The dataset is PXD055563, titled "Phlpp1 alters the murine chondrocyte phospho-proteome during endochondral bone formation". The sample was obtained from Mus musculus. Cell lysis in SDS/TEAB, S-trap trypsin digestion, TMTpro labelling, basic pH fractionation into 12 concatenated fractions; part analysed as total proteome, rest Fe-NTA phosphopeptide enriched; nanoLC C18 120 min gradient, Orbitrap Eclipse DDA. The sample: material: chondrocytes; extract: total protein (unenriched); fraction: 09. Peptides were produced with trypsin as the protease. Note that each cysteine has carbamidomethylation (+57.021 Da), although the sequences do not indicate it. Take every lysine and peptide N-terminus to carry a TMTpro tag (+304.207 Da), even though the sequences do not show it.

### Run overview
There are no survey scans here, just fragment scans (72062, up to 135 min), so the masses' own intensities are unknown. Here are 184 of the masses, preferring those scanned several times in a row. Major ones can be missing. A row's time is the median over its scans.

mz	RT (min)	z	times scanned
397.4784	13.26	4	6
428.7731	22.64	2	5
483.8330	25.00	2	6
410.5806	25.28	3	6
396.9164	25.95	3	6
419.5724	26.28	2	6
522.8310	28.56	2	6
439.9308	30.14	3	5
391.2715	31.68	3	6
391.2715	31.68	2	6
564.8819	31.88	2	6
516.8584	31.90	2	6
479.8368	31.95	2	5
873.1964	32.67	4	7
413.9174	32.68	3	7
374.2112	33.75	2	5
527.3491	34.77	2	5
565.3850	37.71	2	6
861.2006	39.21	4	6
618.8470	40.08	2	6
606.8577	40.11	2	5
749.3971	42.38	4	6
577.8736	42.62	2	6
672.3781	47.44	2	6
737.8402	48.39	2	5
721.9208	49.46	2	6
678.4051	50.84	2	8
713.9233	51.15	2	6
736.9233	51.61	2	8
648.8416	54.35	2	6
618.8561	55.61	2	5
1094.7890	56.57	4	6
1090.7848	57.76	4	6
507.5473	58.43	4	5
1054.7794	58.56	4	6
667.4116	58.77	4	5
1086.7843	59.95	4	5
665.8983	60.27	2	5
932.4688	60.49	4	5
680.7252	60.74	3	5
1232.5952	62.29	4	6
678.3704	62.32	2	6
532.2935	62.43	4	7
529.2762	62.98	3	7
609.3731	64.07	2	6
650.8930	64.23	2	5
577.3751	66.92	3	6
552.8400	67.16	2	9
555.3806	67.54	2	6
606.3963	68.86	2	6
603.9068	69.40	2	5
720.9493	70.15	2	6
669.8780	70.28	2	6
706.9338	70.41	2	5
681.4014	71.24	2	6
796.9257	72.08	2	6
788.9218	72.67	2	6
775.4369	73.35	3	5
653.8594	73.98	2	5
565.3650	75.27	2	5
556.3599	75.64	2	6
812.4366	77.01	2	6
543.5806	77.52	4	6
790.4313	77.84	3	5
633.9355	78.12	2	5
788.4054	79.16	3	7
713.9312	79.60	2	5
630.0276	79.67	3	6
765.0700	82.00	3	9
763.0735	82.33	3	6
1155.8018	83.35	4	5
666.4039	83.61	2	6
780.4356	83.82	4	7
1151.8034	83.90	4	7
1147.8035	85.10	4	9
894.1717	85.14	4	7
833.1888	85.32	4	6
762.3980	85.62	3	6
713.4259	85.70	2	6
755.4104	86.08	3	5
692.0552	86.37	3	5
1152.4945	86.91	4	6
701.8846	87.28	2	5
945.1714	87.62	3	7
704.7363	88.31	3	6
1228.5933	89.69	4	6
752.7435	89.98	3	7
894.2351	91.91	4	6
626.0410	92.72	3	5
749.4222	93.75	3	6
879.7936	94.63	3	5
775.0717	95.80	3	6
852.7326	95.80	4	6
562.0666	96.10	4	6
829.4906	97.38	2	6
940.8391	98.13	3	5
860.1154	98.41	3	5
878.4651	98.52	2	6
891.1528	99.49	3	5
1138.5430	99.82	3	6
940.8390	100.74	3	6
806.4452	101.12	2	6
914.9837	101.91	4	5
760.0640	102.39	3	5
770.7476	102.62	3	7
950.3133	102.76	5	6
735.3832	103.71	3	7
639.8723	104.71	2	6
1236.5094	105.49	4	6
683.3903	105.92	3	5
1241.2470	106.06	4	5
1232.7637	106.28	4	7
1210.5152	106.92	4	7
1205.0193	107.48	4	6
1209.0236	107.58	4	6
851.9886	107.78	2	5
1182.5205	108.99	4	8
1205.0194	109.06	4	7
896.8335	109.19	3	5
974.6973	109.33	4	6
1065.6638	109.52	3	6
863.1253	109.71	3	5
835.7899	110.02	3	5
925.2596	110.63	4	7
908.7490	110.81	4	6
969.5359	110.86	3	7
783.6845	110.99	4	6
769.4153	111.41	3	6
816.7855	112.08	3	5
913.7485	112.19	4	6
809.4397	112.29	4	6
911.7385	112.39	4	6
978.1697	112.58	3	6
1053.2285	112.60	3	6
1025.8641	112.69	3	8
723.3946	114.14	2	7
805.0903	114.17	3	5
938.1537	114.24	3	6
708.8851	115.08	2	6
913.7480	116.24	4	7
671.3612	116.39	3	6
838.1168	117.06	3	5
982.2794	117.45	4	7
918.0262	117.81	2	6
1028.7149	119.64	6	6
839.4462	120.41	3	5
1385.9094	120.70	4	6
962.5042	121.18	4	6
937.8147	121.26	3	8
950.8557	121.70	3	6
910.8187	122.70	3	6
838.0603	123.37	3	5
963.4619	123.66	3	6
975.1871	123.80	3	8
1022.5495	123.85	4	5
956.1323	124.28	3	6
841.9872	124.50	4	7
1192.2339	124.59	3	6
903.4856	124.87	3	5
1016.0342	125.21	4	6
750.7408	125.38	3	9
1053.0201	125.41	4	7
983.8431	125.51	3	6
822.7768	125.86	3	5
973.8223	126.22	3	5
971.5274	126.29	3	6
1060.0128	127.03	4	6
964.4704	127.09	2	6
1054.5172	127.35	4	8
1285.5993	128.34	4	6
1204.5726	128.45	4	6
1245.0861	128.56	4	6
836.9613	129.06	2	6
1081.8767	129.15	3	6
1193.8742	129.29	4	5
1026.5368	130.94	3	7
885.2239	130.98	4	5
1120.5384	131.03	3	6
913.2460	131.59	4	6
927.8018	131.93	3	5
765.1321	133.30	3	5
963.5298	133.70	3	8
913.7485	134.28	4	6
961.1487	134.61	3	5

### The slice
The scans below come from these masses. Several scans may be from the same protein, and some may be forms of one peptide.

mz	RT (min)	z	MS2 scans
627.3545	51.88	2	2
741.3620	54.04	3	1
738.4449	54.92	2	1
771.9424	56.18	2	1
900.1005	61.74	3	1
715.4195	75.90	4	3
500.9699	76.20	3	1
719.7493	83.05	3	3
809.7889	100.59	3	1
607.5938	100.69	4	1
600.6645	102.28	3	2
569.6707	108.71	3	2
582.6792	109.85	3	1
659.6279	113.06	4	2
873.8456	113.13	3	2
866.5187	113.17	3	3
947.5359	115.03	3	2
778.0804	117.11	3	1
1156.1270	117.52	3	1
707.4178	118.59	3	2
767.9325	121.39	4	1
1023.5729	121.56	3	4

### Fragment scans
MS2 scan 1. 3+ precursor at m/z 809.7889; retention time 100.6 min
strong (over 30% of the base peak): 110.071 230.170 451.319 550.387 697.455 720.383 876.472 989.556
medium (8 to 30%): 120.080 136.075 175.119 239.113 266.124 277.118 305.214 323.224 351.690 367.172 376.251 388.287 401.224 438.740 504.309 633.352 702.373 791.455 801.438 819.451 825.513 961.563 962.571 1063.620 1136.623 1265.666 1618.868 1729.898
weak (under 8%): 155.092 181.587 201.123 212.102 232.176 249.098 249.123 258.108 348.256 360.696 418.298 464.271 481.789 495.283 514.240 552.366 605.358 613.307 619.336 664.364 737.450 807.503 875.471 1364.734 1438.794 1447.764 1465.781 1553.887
Potential peptides:
1) AQESVGIFEVTHQFVK, 99%
From: CXXC motif containing zinc binding protein (Czib, Q8BHG2)
Assignments: 451.319 y1; 550.387 y2; 697.455 y3; 825.513 y4; 962.571 y5; 481.789 y5++; 1063.620 y6; 1438.794 y9; 376.251 b1; 504.309 b2; 633.352 b3; 720.383 b4; 819.451 b5; 876.472 b6; 989.556 b7; 1136.623 b8; 1265.666 b9; 1364.734 b10; 1465.781 b11; 807.503 y4-H2O; 702.373 b4-H2O; 801.438 b5-H2O; 1447.764 b11-H2O; 348.256 a1; 605.358 a3; 791.455 a5; 961.563 a7; 201.123 int VT; 239.113 int TH; 249.123 int FE-CO; 258.108 int QE; 266.124 int HQ; 277.118 int FE; 367.172 int THQ; 514.240 int THQF; 110.071 immonium H; 120.080 immonium F; 305.214 whole tag

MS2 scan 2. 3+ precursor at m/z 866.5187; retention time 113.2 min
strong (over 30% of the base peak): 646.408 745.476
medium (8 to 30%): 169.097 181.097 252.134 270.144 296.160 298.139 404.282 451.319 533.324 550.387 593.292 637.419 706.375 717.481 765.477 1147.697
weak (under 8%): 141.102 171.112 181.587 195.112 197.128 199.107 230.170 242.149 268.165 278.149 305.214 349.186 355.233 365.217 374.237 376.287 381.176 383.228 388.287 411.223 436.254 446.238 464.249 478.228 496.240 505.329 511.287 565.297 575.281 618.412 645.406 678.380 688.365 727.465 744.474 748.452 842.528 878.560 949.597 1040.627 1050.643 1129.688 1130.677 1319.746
Potential peptides:
1) VELVPPTPAEIPTAIQSVK, 99%
From: ATP synthase F(0) complex subunit g, mitochondrial (Atp5mg, Q9CPQ8)
Assignments: 451.319 y1; 550.387 y2; 637.419 y3; 765.477 y4; 878.560 y5; 949.597 y6; 1050.643 y7; 1147.697 y8; 404.282 b1; 533.324 b2; 646.408 b3; 745.476 b4; 842.528 b5; 1040.627 b7; 748.452 y4-NH3; 374.237 y4-H2O++; 1129.688 y8-H2O; 1130.677 y8-NH3; 727.465 b4-H2O; 1319.746 b10-H2O; 376.287 a1; 505.329 a2; 618.412 a3; 717.481 a4; 141.102 int PA-CO; 169.097 int PA; 171.112 int PT-CO; 181.097 int PT-H2O; 195.112 int PP; 197.128 int VP; 199.107 int PT; 242.149 int IQ; 252.134 int TPA-H2O; 270.144 int TPA; 278.149 int PPT-H2O; 296.160 int PPT; 298.139 int PAE; 383.228 int IPTA; 411.223 int PAEI; 464.249 int PPTPA; 496.240 int PTPAE; 511.287 int PTAIQ; 593.292 int PPTPAE; 305.214 whole tag

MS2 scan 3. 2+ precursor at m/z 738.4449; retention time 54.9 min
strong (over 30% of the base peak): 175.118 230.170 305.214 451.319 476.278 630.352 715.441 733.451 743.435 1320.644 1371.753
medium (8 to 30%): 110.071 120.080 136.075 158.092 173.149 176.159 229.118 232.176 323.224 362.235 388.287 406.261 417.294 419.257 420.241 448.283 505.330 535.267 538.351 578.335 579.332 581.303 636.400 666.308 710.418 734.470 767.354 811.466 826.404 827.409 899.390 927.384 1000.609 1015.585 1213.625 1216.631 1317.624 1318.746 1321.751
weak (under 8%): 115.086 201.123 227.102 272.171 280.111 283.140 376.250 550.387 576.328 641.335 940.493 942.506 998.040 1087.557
Potential peptides:
1) GNPGLPGQK, 85%
2) another sequence or form, 15%
From: Collagen alpha-1(X) chain (Col10a1, Q05306)
Assignments: 451.319 y1; 636.400 y3; 733.451 y4; 1000.609 y7; 362.235 b1; 476.278 b2; 630.352 b4; 743.435 b5; 715.441 y4-H2O; 448.283 a2; 283.140 int PGQ; 305.214 whole tag
Looks chimeric with: DDMTCVK, charge 2, m/z 738.89; its peaks: 535.267 b2; 550.387 y2; 666.308 b3; 710.418 y3; 767.354 b4; 811.466 y4; 927.384 b5; 942.506 y5

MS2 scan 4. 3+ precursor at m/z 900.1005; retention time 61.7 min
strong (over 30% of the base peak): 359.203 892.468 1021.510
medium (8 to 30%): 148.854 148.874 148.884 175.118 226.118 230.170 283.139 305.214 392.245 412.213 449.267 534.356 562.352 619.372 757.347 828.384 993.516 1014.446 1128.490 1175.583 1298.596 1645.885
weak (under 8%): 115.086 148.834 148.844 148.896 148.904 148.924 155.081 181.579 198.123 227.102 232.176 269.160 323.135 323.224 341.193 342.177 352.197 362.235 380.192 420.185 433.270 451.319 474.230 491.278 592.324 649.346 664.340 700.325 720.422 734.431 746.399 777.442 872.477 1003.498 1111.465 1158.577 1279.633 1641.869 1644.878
Potential peptides:
1) SGIGTGDEPGPQGLNGEAGPEDPSR, 99%
From: Protein phosphatase 1G (Ppm1g, Q61074)
Assignments: 175.118 y1; 359.203 y3; 474.230 y4; 700.325 y6; 757.347 y7; 828.384 y8; 1014.446 y10; 1128.490 y11; 1298.596 y13; 392.245 b1; 449.267 b2; 562.352 b3; 619.372 b4; 720.422 b5; 777.442 b6; 892.468 b7; 1021.510 b8; 1175.583 b10; 341.193 y3-H2O; 342.177 y3-NH3; 1111.465 y11-NH3; 1003.498 b8-H2O; 534.356 a3; 993.516 a8; 155.081 int PG; 198.123 int PQ-CO; 226.118 int PQ; 227.102 int EP; 283.139 int GPQ; 380.192 int PGPQ; 305.214 whole tag

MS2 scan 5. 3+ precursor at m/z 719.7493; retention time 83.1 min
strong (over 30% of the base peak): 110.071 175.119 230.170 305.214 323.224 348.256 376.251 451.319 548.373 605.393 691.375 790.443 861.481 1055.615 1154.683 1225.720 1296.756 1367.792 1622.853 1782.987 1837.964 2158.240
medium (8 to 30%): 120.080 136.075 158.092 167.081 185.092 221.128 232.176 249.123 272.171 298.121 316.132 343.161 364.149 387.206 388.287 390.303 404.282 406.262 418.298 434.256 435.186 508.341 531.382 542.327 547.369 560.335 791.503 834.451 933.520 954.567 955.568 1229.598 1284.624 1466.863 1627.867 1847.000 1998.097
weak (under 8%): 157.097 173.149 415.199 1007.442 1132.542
Potential peptides:
1) APSMVAAAVTYSKPR, 99%
From: ATP synthase F(0) complex subunit g, mitochondrial (Atp5mg, Q9CPQ8)
Assignments: 175.119 y1; 272.171 y2; 791.503 y4; 954.567 y5; 1055.615 y6; 1154.683 y7; 1225.720 y8; 1296.756 y9; 1367.792 y10; 1466.863 y11; 376.251 b1; 560.335 b3; 691.375 b4; 790.443 b5; 861.481 b6; 158.092 y1-NH3; 834.451 y13-NH3++; 542.327 b3-H2O; 348.256 a1; 157.097 int PS-CO; 167.081 int PS-H2O; 185.092 int PS; 298.121 int PSM-H2O; 316.132 int PSM; 415.199 int PSMV; 136.075 immonium Y; 305.214 whole tag; 955.568 y5 M+1

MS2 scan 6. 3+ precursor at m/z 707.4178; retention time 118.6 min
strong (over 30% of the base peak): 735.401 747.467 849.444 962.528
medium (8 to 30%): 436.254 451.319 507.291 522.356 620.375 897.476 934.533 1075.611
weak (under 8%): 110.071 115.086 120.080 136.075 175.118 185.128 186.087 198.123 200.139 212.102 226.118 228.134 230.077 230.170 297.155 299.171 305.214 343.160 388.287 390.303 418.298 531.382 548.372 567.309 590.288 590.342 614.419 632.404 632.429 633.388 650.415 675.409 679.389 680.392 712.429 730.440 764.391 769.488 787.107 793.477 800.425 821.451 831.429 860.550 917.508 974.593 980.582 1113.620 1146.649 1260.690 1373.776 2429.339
Potential peptides:
1) MALDNLLANLPQAK, 99%
From: GTPase-activating protein and VPS9 domain-containing protein 1 (Gapvd1, Q6PAR5)
Assignments: 451.319 y1; 522.356 y2; 650.415 y3; 747.467 y4; 860.550 y5; 974.593 y6; 436.254 b1; 507.291 b2; 620.375 b3; 735.401 b4; 849.444 b5; 962.528 b6; 1075.611 b7; 1146.649 b8; 1260.690 b9; 1373.776 b10; 632.404 y3-H2O; 633.388 y3-NH3; 730.440 y4-NH3; 831.429 b5-H2O; 821.451 a5; 934.533 a6; 185.128 int AL; 186.087 int AN; 198.123 int PQ-CO; 200.139 int NL-CO; 226.118 int PQ; 228.134 int NL; 230.077 int DN; 297.155 int PQA; 299.171 int LAN; 343.160 int LDN; 305.214 whole tag

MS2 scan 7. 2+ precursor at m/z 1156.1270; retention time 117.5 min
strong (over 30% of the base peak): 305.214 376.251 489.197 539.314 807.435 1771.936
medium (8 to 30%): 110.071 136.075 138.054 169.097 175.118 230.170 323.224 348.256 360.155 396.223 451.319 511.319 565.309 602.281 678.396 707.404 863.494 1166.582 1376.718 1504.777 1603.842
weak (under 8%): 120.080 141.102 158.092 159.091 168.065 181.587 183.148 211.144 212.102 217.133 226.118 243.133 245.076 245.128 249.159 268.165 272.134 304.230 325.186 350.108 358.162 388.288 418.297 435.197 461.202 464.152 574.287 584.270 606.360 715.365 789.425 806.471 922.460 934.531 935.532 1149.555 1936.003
Potential peptides:
1) AYPAVGAPIPFDEILYNR with an M+1 precursor, 99%
From: Collagen alpha-1(X) chain (Col10a1, Q05306)
Assignments: 175.118 y1; 565.309 y4; 678.396 y5; 807.435 y6; 922.460 y7; 1166.582 y9; 1376.718 y11; 1504.777 y13; 1603.842 y14; 1771.936 y16; 376.251 b1; 539.314 b2; 707.404 b4; 806.471 b5; 863.494 b6; 934.531 b7; 158.092 y1-NH3; 272.134 y2-NH3; 435.197 y3-NH3; 789.425 y6-H2O; 1149.555 y9-NH3; 348.256 a1; 511.319 a2; 141.102 int PA-CO; 169.097 int PA; 183.148 int PI-CO; 211.144 int PI; 217.133 int PF-CO; 226.118 int GAP; 243.133 int EI; 245.076 int DE; 245.128 int PF; 268.165 int PAV; 325.186 int PAVG; 358.162 int DEI; 360.155 int PFD; 396.223 int PAVGA; 489.197 int PFDE; 602.281 int PFDEI; 715.365 int PFDEIL; 120.080 immonium F; 136.075 immonium Y; 305.214 whole tag; 935.532 b7 M+1

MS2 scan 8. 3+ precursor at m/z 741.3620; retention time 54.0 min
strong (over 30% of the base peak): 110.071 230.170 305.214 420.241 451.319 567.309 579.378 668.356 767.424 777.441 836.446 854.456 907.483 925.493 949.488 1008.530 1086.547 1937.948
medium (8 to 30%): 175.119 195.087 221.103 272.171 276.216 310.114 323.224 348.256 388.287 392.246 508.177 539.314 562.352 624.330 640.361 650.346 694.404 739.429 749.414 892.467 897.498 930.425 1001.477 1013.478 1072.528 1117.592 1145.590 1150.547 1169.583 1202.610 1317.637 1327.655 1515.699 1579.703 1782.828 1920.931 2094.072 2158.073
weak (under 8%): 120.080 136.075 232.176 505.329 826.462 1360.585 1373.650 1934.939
Potential peptides:
1) DFTVSAM[Oxidation]HGDM[Oxidation]DQK, 99%
From: Eukaryotic initiation factor 4A-I (Eif4a1, P60843)
Assignments: 451.319 y1; 579.378 y2; 694.404 y3; 1013.478 y6; 1150.547 y7; 420.241 b1; 567.309 b2; 668.356 b3; 767.424 b4; 854.456 b5; 925.493 b6; 1072.528 b7; 562.352 y2-NH3; 777.441 y4-CH4SO; 892.467 y5-CH4SO; 949.488 y6-CH4SO; 1086.547 y7-CH4SO; 650.346 b3-H2O; 749.414 b4-H2O; 836.446 b5-H2O; 907.483 b6-H2O; 1008.530 b7-CH4SO; 1145.590 b8-CH4SO; 1202.610 b9-CH4SO; 1317.637 b10-CH4SO; 1579.703 b12-CH4SO; 392.246 a1; 539.314 a2; 640.361 a3; 739.429 a4; 826.462 a5; 897.498 a6; 195.087 int HG; 310.114 int HGD; 110.071 immonium H; 120.080 immonium F; 305.214 whole tag

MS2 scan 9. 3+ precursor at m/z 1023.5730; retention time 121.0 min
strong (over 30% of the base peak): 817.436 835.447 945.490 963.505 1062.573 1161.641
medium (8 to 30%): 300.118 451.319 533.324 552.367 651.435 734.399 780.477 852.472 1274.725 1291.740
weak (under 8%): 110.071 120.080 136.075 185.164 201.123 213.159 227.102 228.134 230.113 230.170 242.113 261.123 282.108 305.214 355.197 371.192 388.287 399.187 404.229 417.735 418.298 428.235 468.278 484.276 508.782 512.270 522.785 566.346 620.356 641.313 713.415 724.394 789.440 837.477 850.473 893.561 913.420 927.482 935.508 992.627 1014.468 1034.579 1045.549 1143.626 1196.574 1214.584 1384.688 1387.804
Potential peptides:
1) LN[Deamidated]SNTQVVLLSATMPSDVLEVTK, 99%
From: Eukaryotic initiation factor 4A-I (Eif4a1, P60843)
Assignments: 451.319 y1; 552.367 y2; 651.435 y3; 780.477 y4; 893.561 y5; 992.627 y6; 1291.740 y9; 418.298 b1; 533.324 b2; 620.356 b3; 734.399 b4; 835.447 b5; 963.505 b6; 1062.573 b7; 1161.641 b8; 1274.725 b9; 1387.804 b10; 817.436 b5-H2O; 945.490 b6-H2O; 1045.549 b7-NH3; 1143.626 b8-H2O; 935.508 a6; 1034.579 a7; 185.164 int VL-CO; 201.123 int LS; 213.159 int VL; 228.134 int QV; 230.113 int TQ; 282.108 int PSD-H2O; 300.118 int PSD; 399.187 int PSDV; 512.270 int PSDVL; 641.313 int PSDVLE; 305.214 whole tag

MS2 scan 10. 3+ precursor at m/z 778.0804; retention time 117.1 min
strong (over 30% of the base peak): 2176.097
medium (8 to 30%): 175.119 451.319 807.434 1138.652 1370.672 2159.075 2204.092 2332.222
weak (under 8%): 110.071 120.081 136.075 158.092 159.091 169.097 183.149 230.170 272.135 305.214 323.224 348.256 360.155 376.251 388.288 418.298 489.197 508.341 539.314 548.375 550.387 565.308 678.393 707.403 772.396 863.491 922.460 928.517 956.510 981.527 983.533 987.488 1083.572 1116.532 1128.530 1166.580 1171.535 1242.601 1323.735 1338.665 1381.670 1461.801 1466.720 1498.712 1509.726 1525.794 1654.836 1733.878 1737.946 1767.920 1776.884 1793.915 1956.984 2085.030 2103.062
Potential peptides: unidentified

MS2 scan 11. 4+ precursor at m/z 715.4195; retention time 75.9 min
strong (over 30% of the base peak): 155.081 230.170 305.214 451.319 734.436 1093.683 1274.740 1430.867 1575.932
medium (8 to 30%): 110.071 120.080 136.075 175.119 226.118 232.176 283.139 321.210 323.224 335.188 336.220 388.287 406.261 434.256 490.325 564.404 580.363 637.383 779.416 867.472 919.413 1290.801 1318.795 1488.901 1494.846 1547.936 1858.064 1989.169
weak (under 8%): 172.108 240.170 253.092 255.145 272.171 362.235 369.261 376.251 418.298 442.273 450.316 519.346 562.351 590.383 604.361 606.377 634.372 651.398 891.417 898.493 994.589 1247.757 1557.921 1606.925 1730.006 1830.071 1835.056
Potential peptides:
1) EGIGKPGAIGSPGQPGIPGEK, 99%
From: Collagen alpha-1(X) chain (Col10a1, Q05306)
Assignments: 451.319 y1; 580.363 y2; 637.383 y3; 734.436 y4; 434.256 b1; 604.361 b3; 1093.683 b5; 1247.757 b7; 1318.795 b8; 1488.901 b10; 1575.932 b11; 1730.006 b13; 1858.064 b14; 562.351 y2-H2O; 1557.921 b11-H2O; 406.261 a1; 1290.801 a8; 1547.936 a11; 1830.071 a14; 226.118 int PGA; 283.139 int PGQ; 305.214 whole tag

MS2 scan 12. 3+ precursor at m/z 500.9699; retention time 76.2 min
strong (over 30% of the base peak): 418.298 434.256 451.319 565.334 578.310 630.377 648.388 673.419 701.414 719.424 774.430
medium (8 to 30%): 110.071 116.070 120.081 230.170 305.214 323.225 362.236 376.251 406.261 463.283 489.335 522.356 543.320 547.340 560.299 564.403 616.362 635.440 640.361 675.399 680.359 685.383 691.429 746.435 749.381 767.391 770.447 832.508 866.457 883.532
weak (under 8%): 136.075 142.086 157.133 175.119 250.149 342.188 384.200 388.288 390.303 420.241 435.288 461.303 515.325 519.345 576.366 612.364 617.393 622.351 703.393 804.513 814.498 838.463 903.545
Potential peptides:
1) LM[Oxidation]DSVALK, 99%
From: CXXC motif containing zinc binding protein (Czib, Q8BHG2)
Assignments: 451.319 y1; 564.403 y2; 635.440 y3; 418.298 b1; 565.334 b2; 680.359 b3; 767.391 b4; 866.457 b5; 804.513 y5-NH3; 616.362 b3-CH4SO; 703.393 b4-CH4SO; 749.381 b4-H2O; 390.303 a1; 838.463 a5; 305.214 whole tag

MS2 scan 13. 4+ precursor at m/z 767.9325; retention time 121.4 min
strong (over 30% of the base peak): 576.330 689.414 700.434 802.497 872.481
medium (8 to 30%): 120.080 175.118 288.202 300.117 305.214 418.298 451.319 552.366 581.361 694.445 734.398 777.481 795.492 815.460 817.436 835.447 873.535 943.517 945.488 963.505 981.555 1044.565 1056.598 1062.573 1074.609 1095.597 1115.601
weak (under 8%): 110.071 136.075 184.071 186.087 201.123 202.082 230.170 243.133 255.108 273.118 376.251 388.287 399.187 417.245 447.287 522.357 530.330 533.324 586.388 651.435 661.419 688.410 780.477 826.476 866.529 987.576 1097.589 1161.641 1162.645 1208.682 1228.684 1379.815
Same neutral mass as scan 9, in a different charge state and at about the same time. Recurring here: that scan's b5, b6, b7, b8, y1, y2, y3 and y4.
Potential peptides:
1) LN[Deamidated]SNTQVVLLSATMPSDVLEVTK, 95%
2) LNSN[Deamidated]TQVVLLSATMPSDVLEVTK, 5%
Localization is not certain.
From: Eukaryotic initiation factor 4A-I (Eif4a1, P60843)
Assignments, assuming the first: 451.319 y1; 552.366 y2; 651.435 y3; 780.477 y4; 447.287 y5++; 418.298 b1; 533.324 b2; 734.398 b4; 835.447 b5; 963.505 b6; 1062.573 b7; 1161.641 b8; 817.436 b5-H2O; 945.488 b6-H2O; 1044.565 b7-H2O; 300.117 int PSD; 399.187 int PSDV; 305.214 whole tag; 1162.645 b8 M+1

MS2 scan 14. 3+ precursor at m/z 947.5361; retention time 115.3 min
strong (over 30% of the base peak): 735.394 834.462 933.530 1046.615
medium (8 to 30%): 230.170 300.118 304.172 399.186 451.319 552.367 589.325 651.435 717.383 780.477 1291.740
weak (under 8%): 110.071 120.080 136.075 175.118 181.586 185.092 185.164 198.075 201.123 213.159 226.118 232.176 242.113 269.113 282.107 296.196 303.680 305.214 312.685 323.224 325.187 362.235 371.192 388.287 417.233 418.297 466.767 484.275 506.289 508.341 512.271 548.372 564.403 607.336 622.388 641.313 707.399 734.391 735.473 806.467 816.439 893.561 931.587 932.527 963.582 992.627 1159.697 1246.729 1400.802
Against scan 9, the neutral mass is about 228.11 Da lighter. The peaks in common include scan 9's y1, y2, y3, y4, y5, y6 and y9. Moved by the same mass: scan 9's b4 to 506.289 (b2 here), b5 to 607.336 (b3 here), b6 to 735.394 (b4 here), b7 to 834.462 (b5 here), b8 to 933.530 (b6 here).
Potential peptides:
1) SNTQVVLLSATMPSDVLEVTK, 99%
From: Eukaryotic initiation factor 4A-I (Eif4a1, P60843)
Assignments: 451.319 y1; 552.367 y2; 651.435 y3; 780.477 y4; 893.561 y5; 992.627 y6; 1291.740 y9; 506.289 b2; 607.336 b3; 735.394 b4; 834.462 b5; 933.530 b6; 1046.615 b7; 1159.697 b8; 1246.729 b9; 589.325 b3-H2O; 717.383 b4-H2O; 1400.802 b11-H2O; 707.399 a4; 806.467 a5; 185.092 int PS; 185.164 int VL-CO; 201.123 int LS; 213.159 int VL; 282.107 int PSD-H2O; 300.118 int PSD; 399.186 int PSDV; 512.271 int PSDVL; 641.313 int PSDVLE; 305.214 whole tag

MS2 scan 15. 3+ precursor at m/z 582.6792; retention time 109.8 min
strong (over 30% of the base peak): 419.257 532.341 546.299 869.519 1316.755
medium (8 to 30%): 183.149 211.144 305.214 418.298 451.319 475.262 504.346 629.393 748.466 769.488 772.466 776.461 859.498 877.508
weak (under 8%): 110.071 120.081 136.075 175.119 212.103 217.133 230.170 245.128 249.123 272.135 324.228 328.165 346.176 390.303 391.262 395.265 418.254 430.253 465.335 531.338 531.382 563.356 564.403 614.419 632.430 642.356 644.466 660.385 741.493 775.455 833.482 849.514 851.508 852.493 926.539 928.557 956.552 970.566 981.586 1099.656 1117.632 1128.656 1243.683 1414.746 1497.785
Potential peptides:
1) NLPFTPILASVNR, 99%
From: Choline transporter-like protein 1 (Slc44a1, Q6X893)
Assignments: 175.119 y1; 475.262 y4; 546.299 y5; 772.466 y7; 869.519 y8; 970.566 y9; 1117.632 y10; 419.257 b1; 532.341 b2; 629.393 b3; 776.461 b4; 877.508 b5; 272.135 y2-NH3; 642.356 y6-NH3; 851.508 y8-H2O; 852.493 y8-NH3; 859.498 b5-H2O; 956.552 b6-H2O; 391.262 a1; 504.346 a2; 748.466 a4; 849.514 a5; 183.149 int LP-CO; 211.144 int LP; 217.133 int PF-CO; 245.128 int PF; 249.123 int FT; 324.228 int PIL; 328.165 int PFT-H2O; 346.176 int PFT; 395.265 int PILA; 120.081 immonium F; 305.214 whole tag

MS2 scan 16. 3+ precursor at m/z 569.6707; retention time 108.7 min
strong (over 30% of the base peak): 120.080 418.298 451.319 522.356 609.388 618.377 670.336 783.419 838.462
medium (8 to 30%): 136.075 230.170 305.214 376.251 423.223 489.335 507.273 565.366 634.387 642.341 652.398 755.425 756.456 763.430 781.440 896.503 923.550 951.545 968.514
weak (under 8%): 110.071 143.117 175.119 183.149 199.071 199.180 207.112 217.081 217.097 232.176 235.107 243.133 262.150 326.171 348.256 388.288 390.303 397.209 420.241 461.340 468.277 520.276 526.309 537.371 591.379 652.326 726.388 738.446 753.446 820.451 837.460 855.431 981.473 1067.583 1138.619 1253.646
Potential peptides:
1) LFSEGLFSAK, 99%
From: GTPase-activating protein and VPS9 domain-containing protein 1 (Gapvd1, Q6PAR5)
Assignments: 451.319 y1; 522.356 y2; 609.388 y3; 756.456 y4; 418.298 b1; 565.366 b2; 652.398 b3; 781.440 b4; 838.462 b5; 951.545 b6; 591.379 y3-H2O; 738.446 y4-H2O; 634.387 b3-H2O; 763.430 b4-H2O; 820.451 b5-H2O; 390.303 a1; 537.371 a2; 753.446 a4; 923.550 a6; 199.071 int SE-H2O; 207.112 int FS-CO; 217.081 int SE; 217.097 int FS-H2O; 235.107 int FS; 120.080 immonium F; 305.214 whole tag

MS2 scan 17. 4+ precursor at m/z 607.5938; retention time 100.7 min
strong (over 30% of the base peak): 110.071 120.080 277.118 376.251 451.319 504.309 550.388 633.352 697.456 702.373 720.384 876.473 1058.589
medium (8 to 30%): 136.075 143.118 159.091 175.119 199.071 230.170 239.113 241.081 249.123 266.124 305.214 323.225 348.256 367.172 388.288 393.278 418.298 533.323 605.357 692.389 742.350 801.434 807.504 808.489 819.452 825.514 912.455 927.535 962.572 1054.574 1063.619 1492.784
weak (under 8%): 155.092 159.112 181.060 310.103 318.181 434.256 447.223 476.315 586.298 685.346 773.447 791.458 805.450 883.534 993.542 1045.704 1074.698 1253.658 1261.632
Same neutral mass as scan 1, at another charge and at about the same time. Shared peaks include that scan's b5, b6, y1, y2, y3, y4, y5 and y6.
Potential peptides:
1) AQESVGIFEVTHQFVK, 99%
From: CXXC motif containing zinc binding protein (Czib, Q8BHG2)
Assignments: 451.319 y1; 550.388 y2; 697.456 y3; 825.514 y4; 962.572 y5; 1063.619 y6; 376.251 b1; 504.309 b2; 633.352 b3; 720.384 b4; 819.452 b5; 876.473 b6; 807.504 y4-H2O; 808.489 y4-NH3; 702.373 b4-H2O; 801.434 b5-H2O; 348.256 a1; 476.315 a2; 605.357 a3; 692.389 a4; 791.458 a5; 239.113 int TH; 249.123 int FE-CO; 266.124 int HQ; 277.118 int FE; 318.181 int GIF; 367.172 int THQ; 447.223 int GIFE; 110.071 immonium H; 120.080 immonium F; 305.214 whole tag

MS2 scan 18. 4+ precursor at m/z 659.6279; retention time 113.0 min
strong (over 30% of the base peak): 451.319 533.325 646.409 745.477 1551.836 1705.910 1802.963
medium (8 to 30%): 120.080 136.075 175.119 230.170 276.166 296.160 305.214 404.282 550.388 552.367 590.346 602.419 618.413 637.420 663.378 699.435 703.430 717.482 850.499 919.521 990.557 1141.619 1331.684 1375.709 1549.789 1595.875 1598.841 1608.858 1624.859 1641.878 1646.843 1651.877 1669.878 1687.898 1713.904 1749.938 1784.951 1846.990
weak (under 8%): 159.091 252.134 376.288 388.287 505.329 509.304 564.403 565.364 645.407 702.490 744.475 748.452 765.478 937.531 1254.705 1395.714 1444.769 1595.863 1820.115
Against scan 2, the neutral mass is about 37.95 Da heavier. Recurring here: scan 2's b1, b2, b3, b4, y1, y2, y3 and y4.
Potential peptides:
1) VELVPPTPAEIPTAIQSVK + a calcium ion in place of two protons (+37.947 Da) (site open), 90%
From: ATP synthase F(0) complex subunit g, mitochondrial (Atp5mg, Q9CPQ8)
Assignments: 451.319 y1; 550.388 y2; 637.420 y3; 765.478 y4; 1595.863 y12; 404.282 b1; 533.325 b2; 646.409 b3; 745.477 b4; 1375.709 b10; 748.452 y4-NH3; 376.288 a1; 505.329 a2; 618.413 a3; 717.482 a4; 296.160 int PPT; 305.214 whole tag

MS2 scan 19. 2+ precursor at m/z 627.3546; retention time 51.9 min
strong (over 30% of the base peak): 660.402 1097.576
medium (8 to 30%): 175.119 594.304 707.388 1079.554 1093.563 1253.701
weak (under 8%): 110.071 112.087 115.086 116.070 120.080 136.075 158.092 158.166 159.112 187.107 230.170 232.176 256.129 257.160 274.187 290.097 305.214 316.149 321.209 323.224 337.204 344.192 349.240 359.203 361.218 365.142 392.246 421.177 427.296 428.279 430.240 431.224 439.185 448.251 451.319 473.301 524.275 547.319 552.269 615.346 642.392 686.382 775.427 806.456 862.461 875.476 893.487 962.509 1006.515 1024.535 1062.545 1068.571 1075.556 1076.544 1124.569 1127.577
Potential peptides:
1) SSDIVSSVR, 99%
From: GTPase-activating protein and VPS9 domain-containing protein 1 (Gapvd1, Q6PAR5)
Assignments: 175.119 y1; 274.187 y2; 361.218 y3; 448.251 y4; 547.319 y5; 660.402 y6; 775.427 y7; 862.461 y8; 392.246 b1; 594.304 b3; 707.388 b4; 806.456 b5; 893.487 b6; 158.092 y1-NH3; 257.160 y2-NH3; 344.192 y3-NH3; 430.240 y4-H2O; 431.224 y4-NH3; 642.392 y6-H2O; 875.476 b6-H2O; 962.509 b7-H2O; 1253.701 prec; 316.149 int SDI; 112.087 immonium R-NH3; 305.214 whole tag

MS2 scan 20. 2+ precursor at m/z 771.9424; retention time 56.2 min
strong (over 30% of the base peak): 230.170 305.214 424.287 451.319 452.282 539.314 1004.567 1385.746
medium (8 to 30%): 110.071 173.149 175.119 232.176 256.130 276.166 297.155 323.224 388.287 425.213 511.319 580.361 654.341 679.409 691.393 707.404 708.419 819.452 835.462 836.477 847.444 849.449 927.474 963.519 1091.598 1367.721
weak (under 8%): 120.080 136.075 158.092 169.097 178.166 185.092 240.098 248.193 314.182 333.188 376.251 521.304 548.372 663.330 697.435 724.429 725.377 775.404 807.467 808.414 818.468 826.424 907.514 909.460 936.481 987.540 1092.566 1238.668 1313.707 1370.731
Potential peptides:
1) FSPAQQEK, 99%
From: GTPase-activating protein and VPS9 domain-containing protein 1 (Gapvd1, Q6PAR5)
Assignments: 451.319 y1; 580.361 y2; 708.419 y3; 836.477 y4; 907.514 y5; 1004.567 y6; 1091.598 y7; 452.282 b1; 539.314 b2; 707.404 b4; 835.462 b5; 963.519 b6; 1092.566 b7; 691.393 y3-NH3; 818.468 y4-H2O; 819.452 y4-NH3; 987.540 y6-NH3; 521.304 b2-H2O; 424.287 a1; 511.319 a2; 679.409 a4; 807.467 a5; 169.097 int PA; 185.092 int SP; 256.130 int SPA; 297.155 int PAQ; 425.213 int PAQQ; 120.080 immonium F; 305.214 whole tag

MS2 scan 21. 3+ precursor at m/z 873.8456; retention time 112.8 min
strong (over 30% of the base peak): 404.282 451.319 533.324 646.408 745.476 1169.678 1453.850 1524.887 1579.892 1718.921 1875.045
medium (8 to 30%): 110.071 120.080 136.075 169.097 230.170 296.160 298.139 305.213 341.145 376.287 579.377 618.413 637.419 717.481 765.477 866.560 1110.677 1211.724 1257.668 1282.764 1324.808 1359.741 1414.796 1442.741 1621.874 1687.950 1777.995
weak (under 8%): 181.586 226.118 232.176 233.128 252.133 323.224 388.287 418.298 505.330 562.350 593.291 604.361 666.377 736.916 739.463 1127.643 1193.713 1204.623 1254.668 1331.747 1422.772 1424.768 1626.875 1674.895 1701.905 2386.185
Against scan 2, the neutral mass is about 21.98 Da heavier. The peaks in common include scan 2's b1, b2, b3, b4, y1, y3 and y4.
Potential peptides:
1) VELVPPTPAEIPTAIQSVK with a sodium ion in place of a proton (+21.982 Da); the site is not settled, 90%
From: ATP synthase F(0) complex subunit g, mitochondrial (Atp5mg, Q9CPQ8)
Assignments: 451.319 y1; 637.419 y3; 765.477 y4; 1579.892 y12; 1777.995 y14; 1875.045 y15; 404.282 b1; 533.324 b2; 646.408 b3; 745.476 b4; 1359.741 b10; 376.287 a1; 505.330 a2; 618.413 a3; 717.481 a4; 1331.747 a10; 169.097 int PA; 296.160 int PPT; 305.213 whole tag

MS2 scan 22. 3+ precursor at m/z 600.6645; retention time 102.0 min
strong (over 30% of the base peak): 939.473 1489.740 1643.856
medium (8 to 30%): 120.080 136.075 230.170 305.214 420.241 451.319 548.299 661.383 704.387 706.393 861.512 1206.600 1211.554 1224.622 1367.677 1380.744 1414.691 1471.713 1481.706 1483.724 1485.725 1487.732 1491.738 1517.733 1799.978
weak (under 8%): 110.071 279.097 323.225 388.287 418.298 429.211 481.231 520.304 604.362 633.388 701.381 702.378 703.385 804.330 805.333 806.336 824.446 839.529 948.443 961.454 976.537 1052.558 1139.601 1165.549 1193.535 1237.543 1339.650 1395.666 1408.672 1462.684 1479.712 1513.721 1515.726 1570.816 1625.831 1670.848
Potential peptides:
1) DQIYDIFQK plus a sodium ion in place of a proton (+21.982 Da), site not determined, 75%
2) another sequence or form, 25%
From: Eukaryotic initiation factor 4A-I (Eif4a1, P60843), if the peptide is right
Assignments: 451.319 y1; 839.529 y4; 976.537 y5; 1139.601 y6; 1380.744 y8; 420.241 b1; 548.299 b2; 661.383 b3; 824.446 b4; 961.454 b5; 520.304 a2; 633.388 a3; 1799.978 prec; 120.080 immonium F; 136.075 immonium Y; 305.214 whole tag

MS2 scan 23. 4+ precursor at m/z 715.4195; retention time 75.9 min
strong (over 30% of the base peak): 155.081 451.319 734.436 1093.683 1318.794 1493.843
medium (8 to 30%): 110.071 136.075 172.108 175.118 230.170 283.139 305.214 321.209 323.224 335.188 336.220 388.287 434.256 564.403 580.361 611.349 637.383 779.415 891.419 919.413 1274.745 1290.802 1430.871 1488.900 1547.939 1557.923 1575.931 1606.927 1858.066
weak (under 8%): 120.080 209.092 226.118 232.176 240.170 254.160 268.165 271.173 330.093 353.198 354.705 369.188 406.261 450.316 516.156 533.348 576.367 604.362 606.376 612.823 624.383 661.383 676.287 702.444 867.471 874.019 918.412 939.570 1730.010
Same precursor as scan 11 and at about the same time. Recurring here: that scan's b10, b11, b13, b14, y1, y2, y3 and y4.
Potential peptides:
1) EGIGKPGAIGSPGQPGIPGEK, 99%
From: Collagen alpha-1(X) chain (Col10a1, Q05306)
Assignments: 451.319 y1; 580.361 y2; 637.383 y3; 734.436 y4; 434.256 b1; 604.362 b3; 661.383 b4; 1093.683 b5; 624.383 b7++; 1318.794 b8; 1488.900 b10; 1575.931 b11; 1730.010 b13; 1858.066 b14; 1557.923 b11-H2O; 406.261 a1; 576.367 a3; 1290.802 a8; 1547.939 a11; 155.081 int PG; 226.118 int QP; 268.165 int PGI; 283.139 int PGQ; 305.214 whole tag

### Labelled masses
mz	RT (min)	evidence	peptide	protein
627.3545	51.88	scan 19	SSDIVSSVR	Gapvd1
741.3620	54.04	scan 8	DFTVSAM[Oxidation]HGDM[Oxidation]DQK	Eif4a1
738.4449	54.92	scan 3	GNPGLPGQK	Col10a1
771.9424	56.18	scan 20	FSPAQQEK	Gapvd1
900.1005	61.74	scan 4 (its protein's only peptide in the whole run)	SGIGTGDEPGPQGLNGEAGPEDPSR	Ppm1g (rests on one peptide)
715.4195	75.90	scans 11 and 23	EGIGKPGAIGSPGQPGIPGEK	Col10a1
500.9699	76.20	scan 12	LM[Oxidation]DSVALK	Czib
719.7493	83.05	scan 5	APSMVAAAVTYSKPR	Atp5mg
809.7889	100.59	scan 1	AQESVGIFEVTHQFVK	Czib
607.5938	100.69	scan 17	AQESVGIFEVTHQFVK	Czib
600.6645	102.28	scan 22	DQIYDIFQK with a sodium ion in place of a proton (+21.982 Da); the site is not settled (uncertain)	Eif4a1, if the peptide is right
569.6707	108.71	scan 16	LFSEGLFSAK	Gapvd1
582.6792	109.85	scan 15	NLPFTPILASVNR	Slc44a1
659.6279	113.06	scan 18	VELVPPTPAEIPTAIQSVK + a calcium ion in place of two protons (+37.947 Da) (site open)	Atp5mg
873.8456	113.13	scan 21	VELVPPTPAEIPTAIQSVK, carrying a sodium ion in place of a proton (+21.982 Da) at an undetermined site	Atp5mg
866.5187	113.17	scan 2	VELVPPTPAEIPTAIQSVK	Atp5mg
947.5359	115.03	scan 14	SNTQVVLLSATMPSDVLEVTK	Eif4a1
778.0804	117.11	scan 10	unassigned	-
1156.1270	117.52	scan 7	AYPAVGAPIPFDEILYNR with an M+1 precursor	Col10a1
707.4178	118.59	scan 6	MALDNLLANLPQAK	Gapvd1
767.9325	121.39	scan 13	LN[Deamidated]SNTQVVLLSATMPSDVLEVTK (site uncertain)	Eif4a1
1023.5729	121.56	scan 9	LN[Deamidated]SNTQVVLLSATMPSDVLEVTK	Eif4a1

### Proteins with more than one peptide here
- Scans 1, 12 and 17: 2 peptides of CXXC motif containing zinc binding protein (Czib, Q8BHG2). These scans cover residues 48-55 and 144-159 of its 160 residues.
- Scans 2, 5, 18 and 21: 2 peptides of ATP synthase F(0) complex subunit g, mitochondrial (Atp5mg, Q9CPQ8). These scans cover residues 12-26 and 36-54 of its 103 residues.
- Scans 3, 7, 11 and 23: 3 peptides of Collagen alpha-1(X) chain (Col10a1, Q05306). These scans cover residues 261-281, 401-409 and 561-578 of its 680 residues.
- Scans 6, 16, 19 and 20: 4 peptides of GTPase-activating protein and VPS9 domain-containing protein 1 (Gapvd1, Q6PAR5). These scans cover residues 184-193, 226-233, 435-448 and 902-910 of its 1458 residues.
- Scans 8, 9, 13 and 14: 3 peptides of Eukaryotic initiation factor 4A-I (Eif4a1, P60843). These scans cover residues 203-225 and 296-309 of its 406 residues. Scan 22 may belong here too.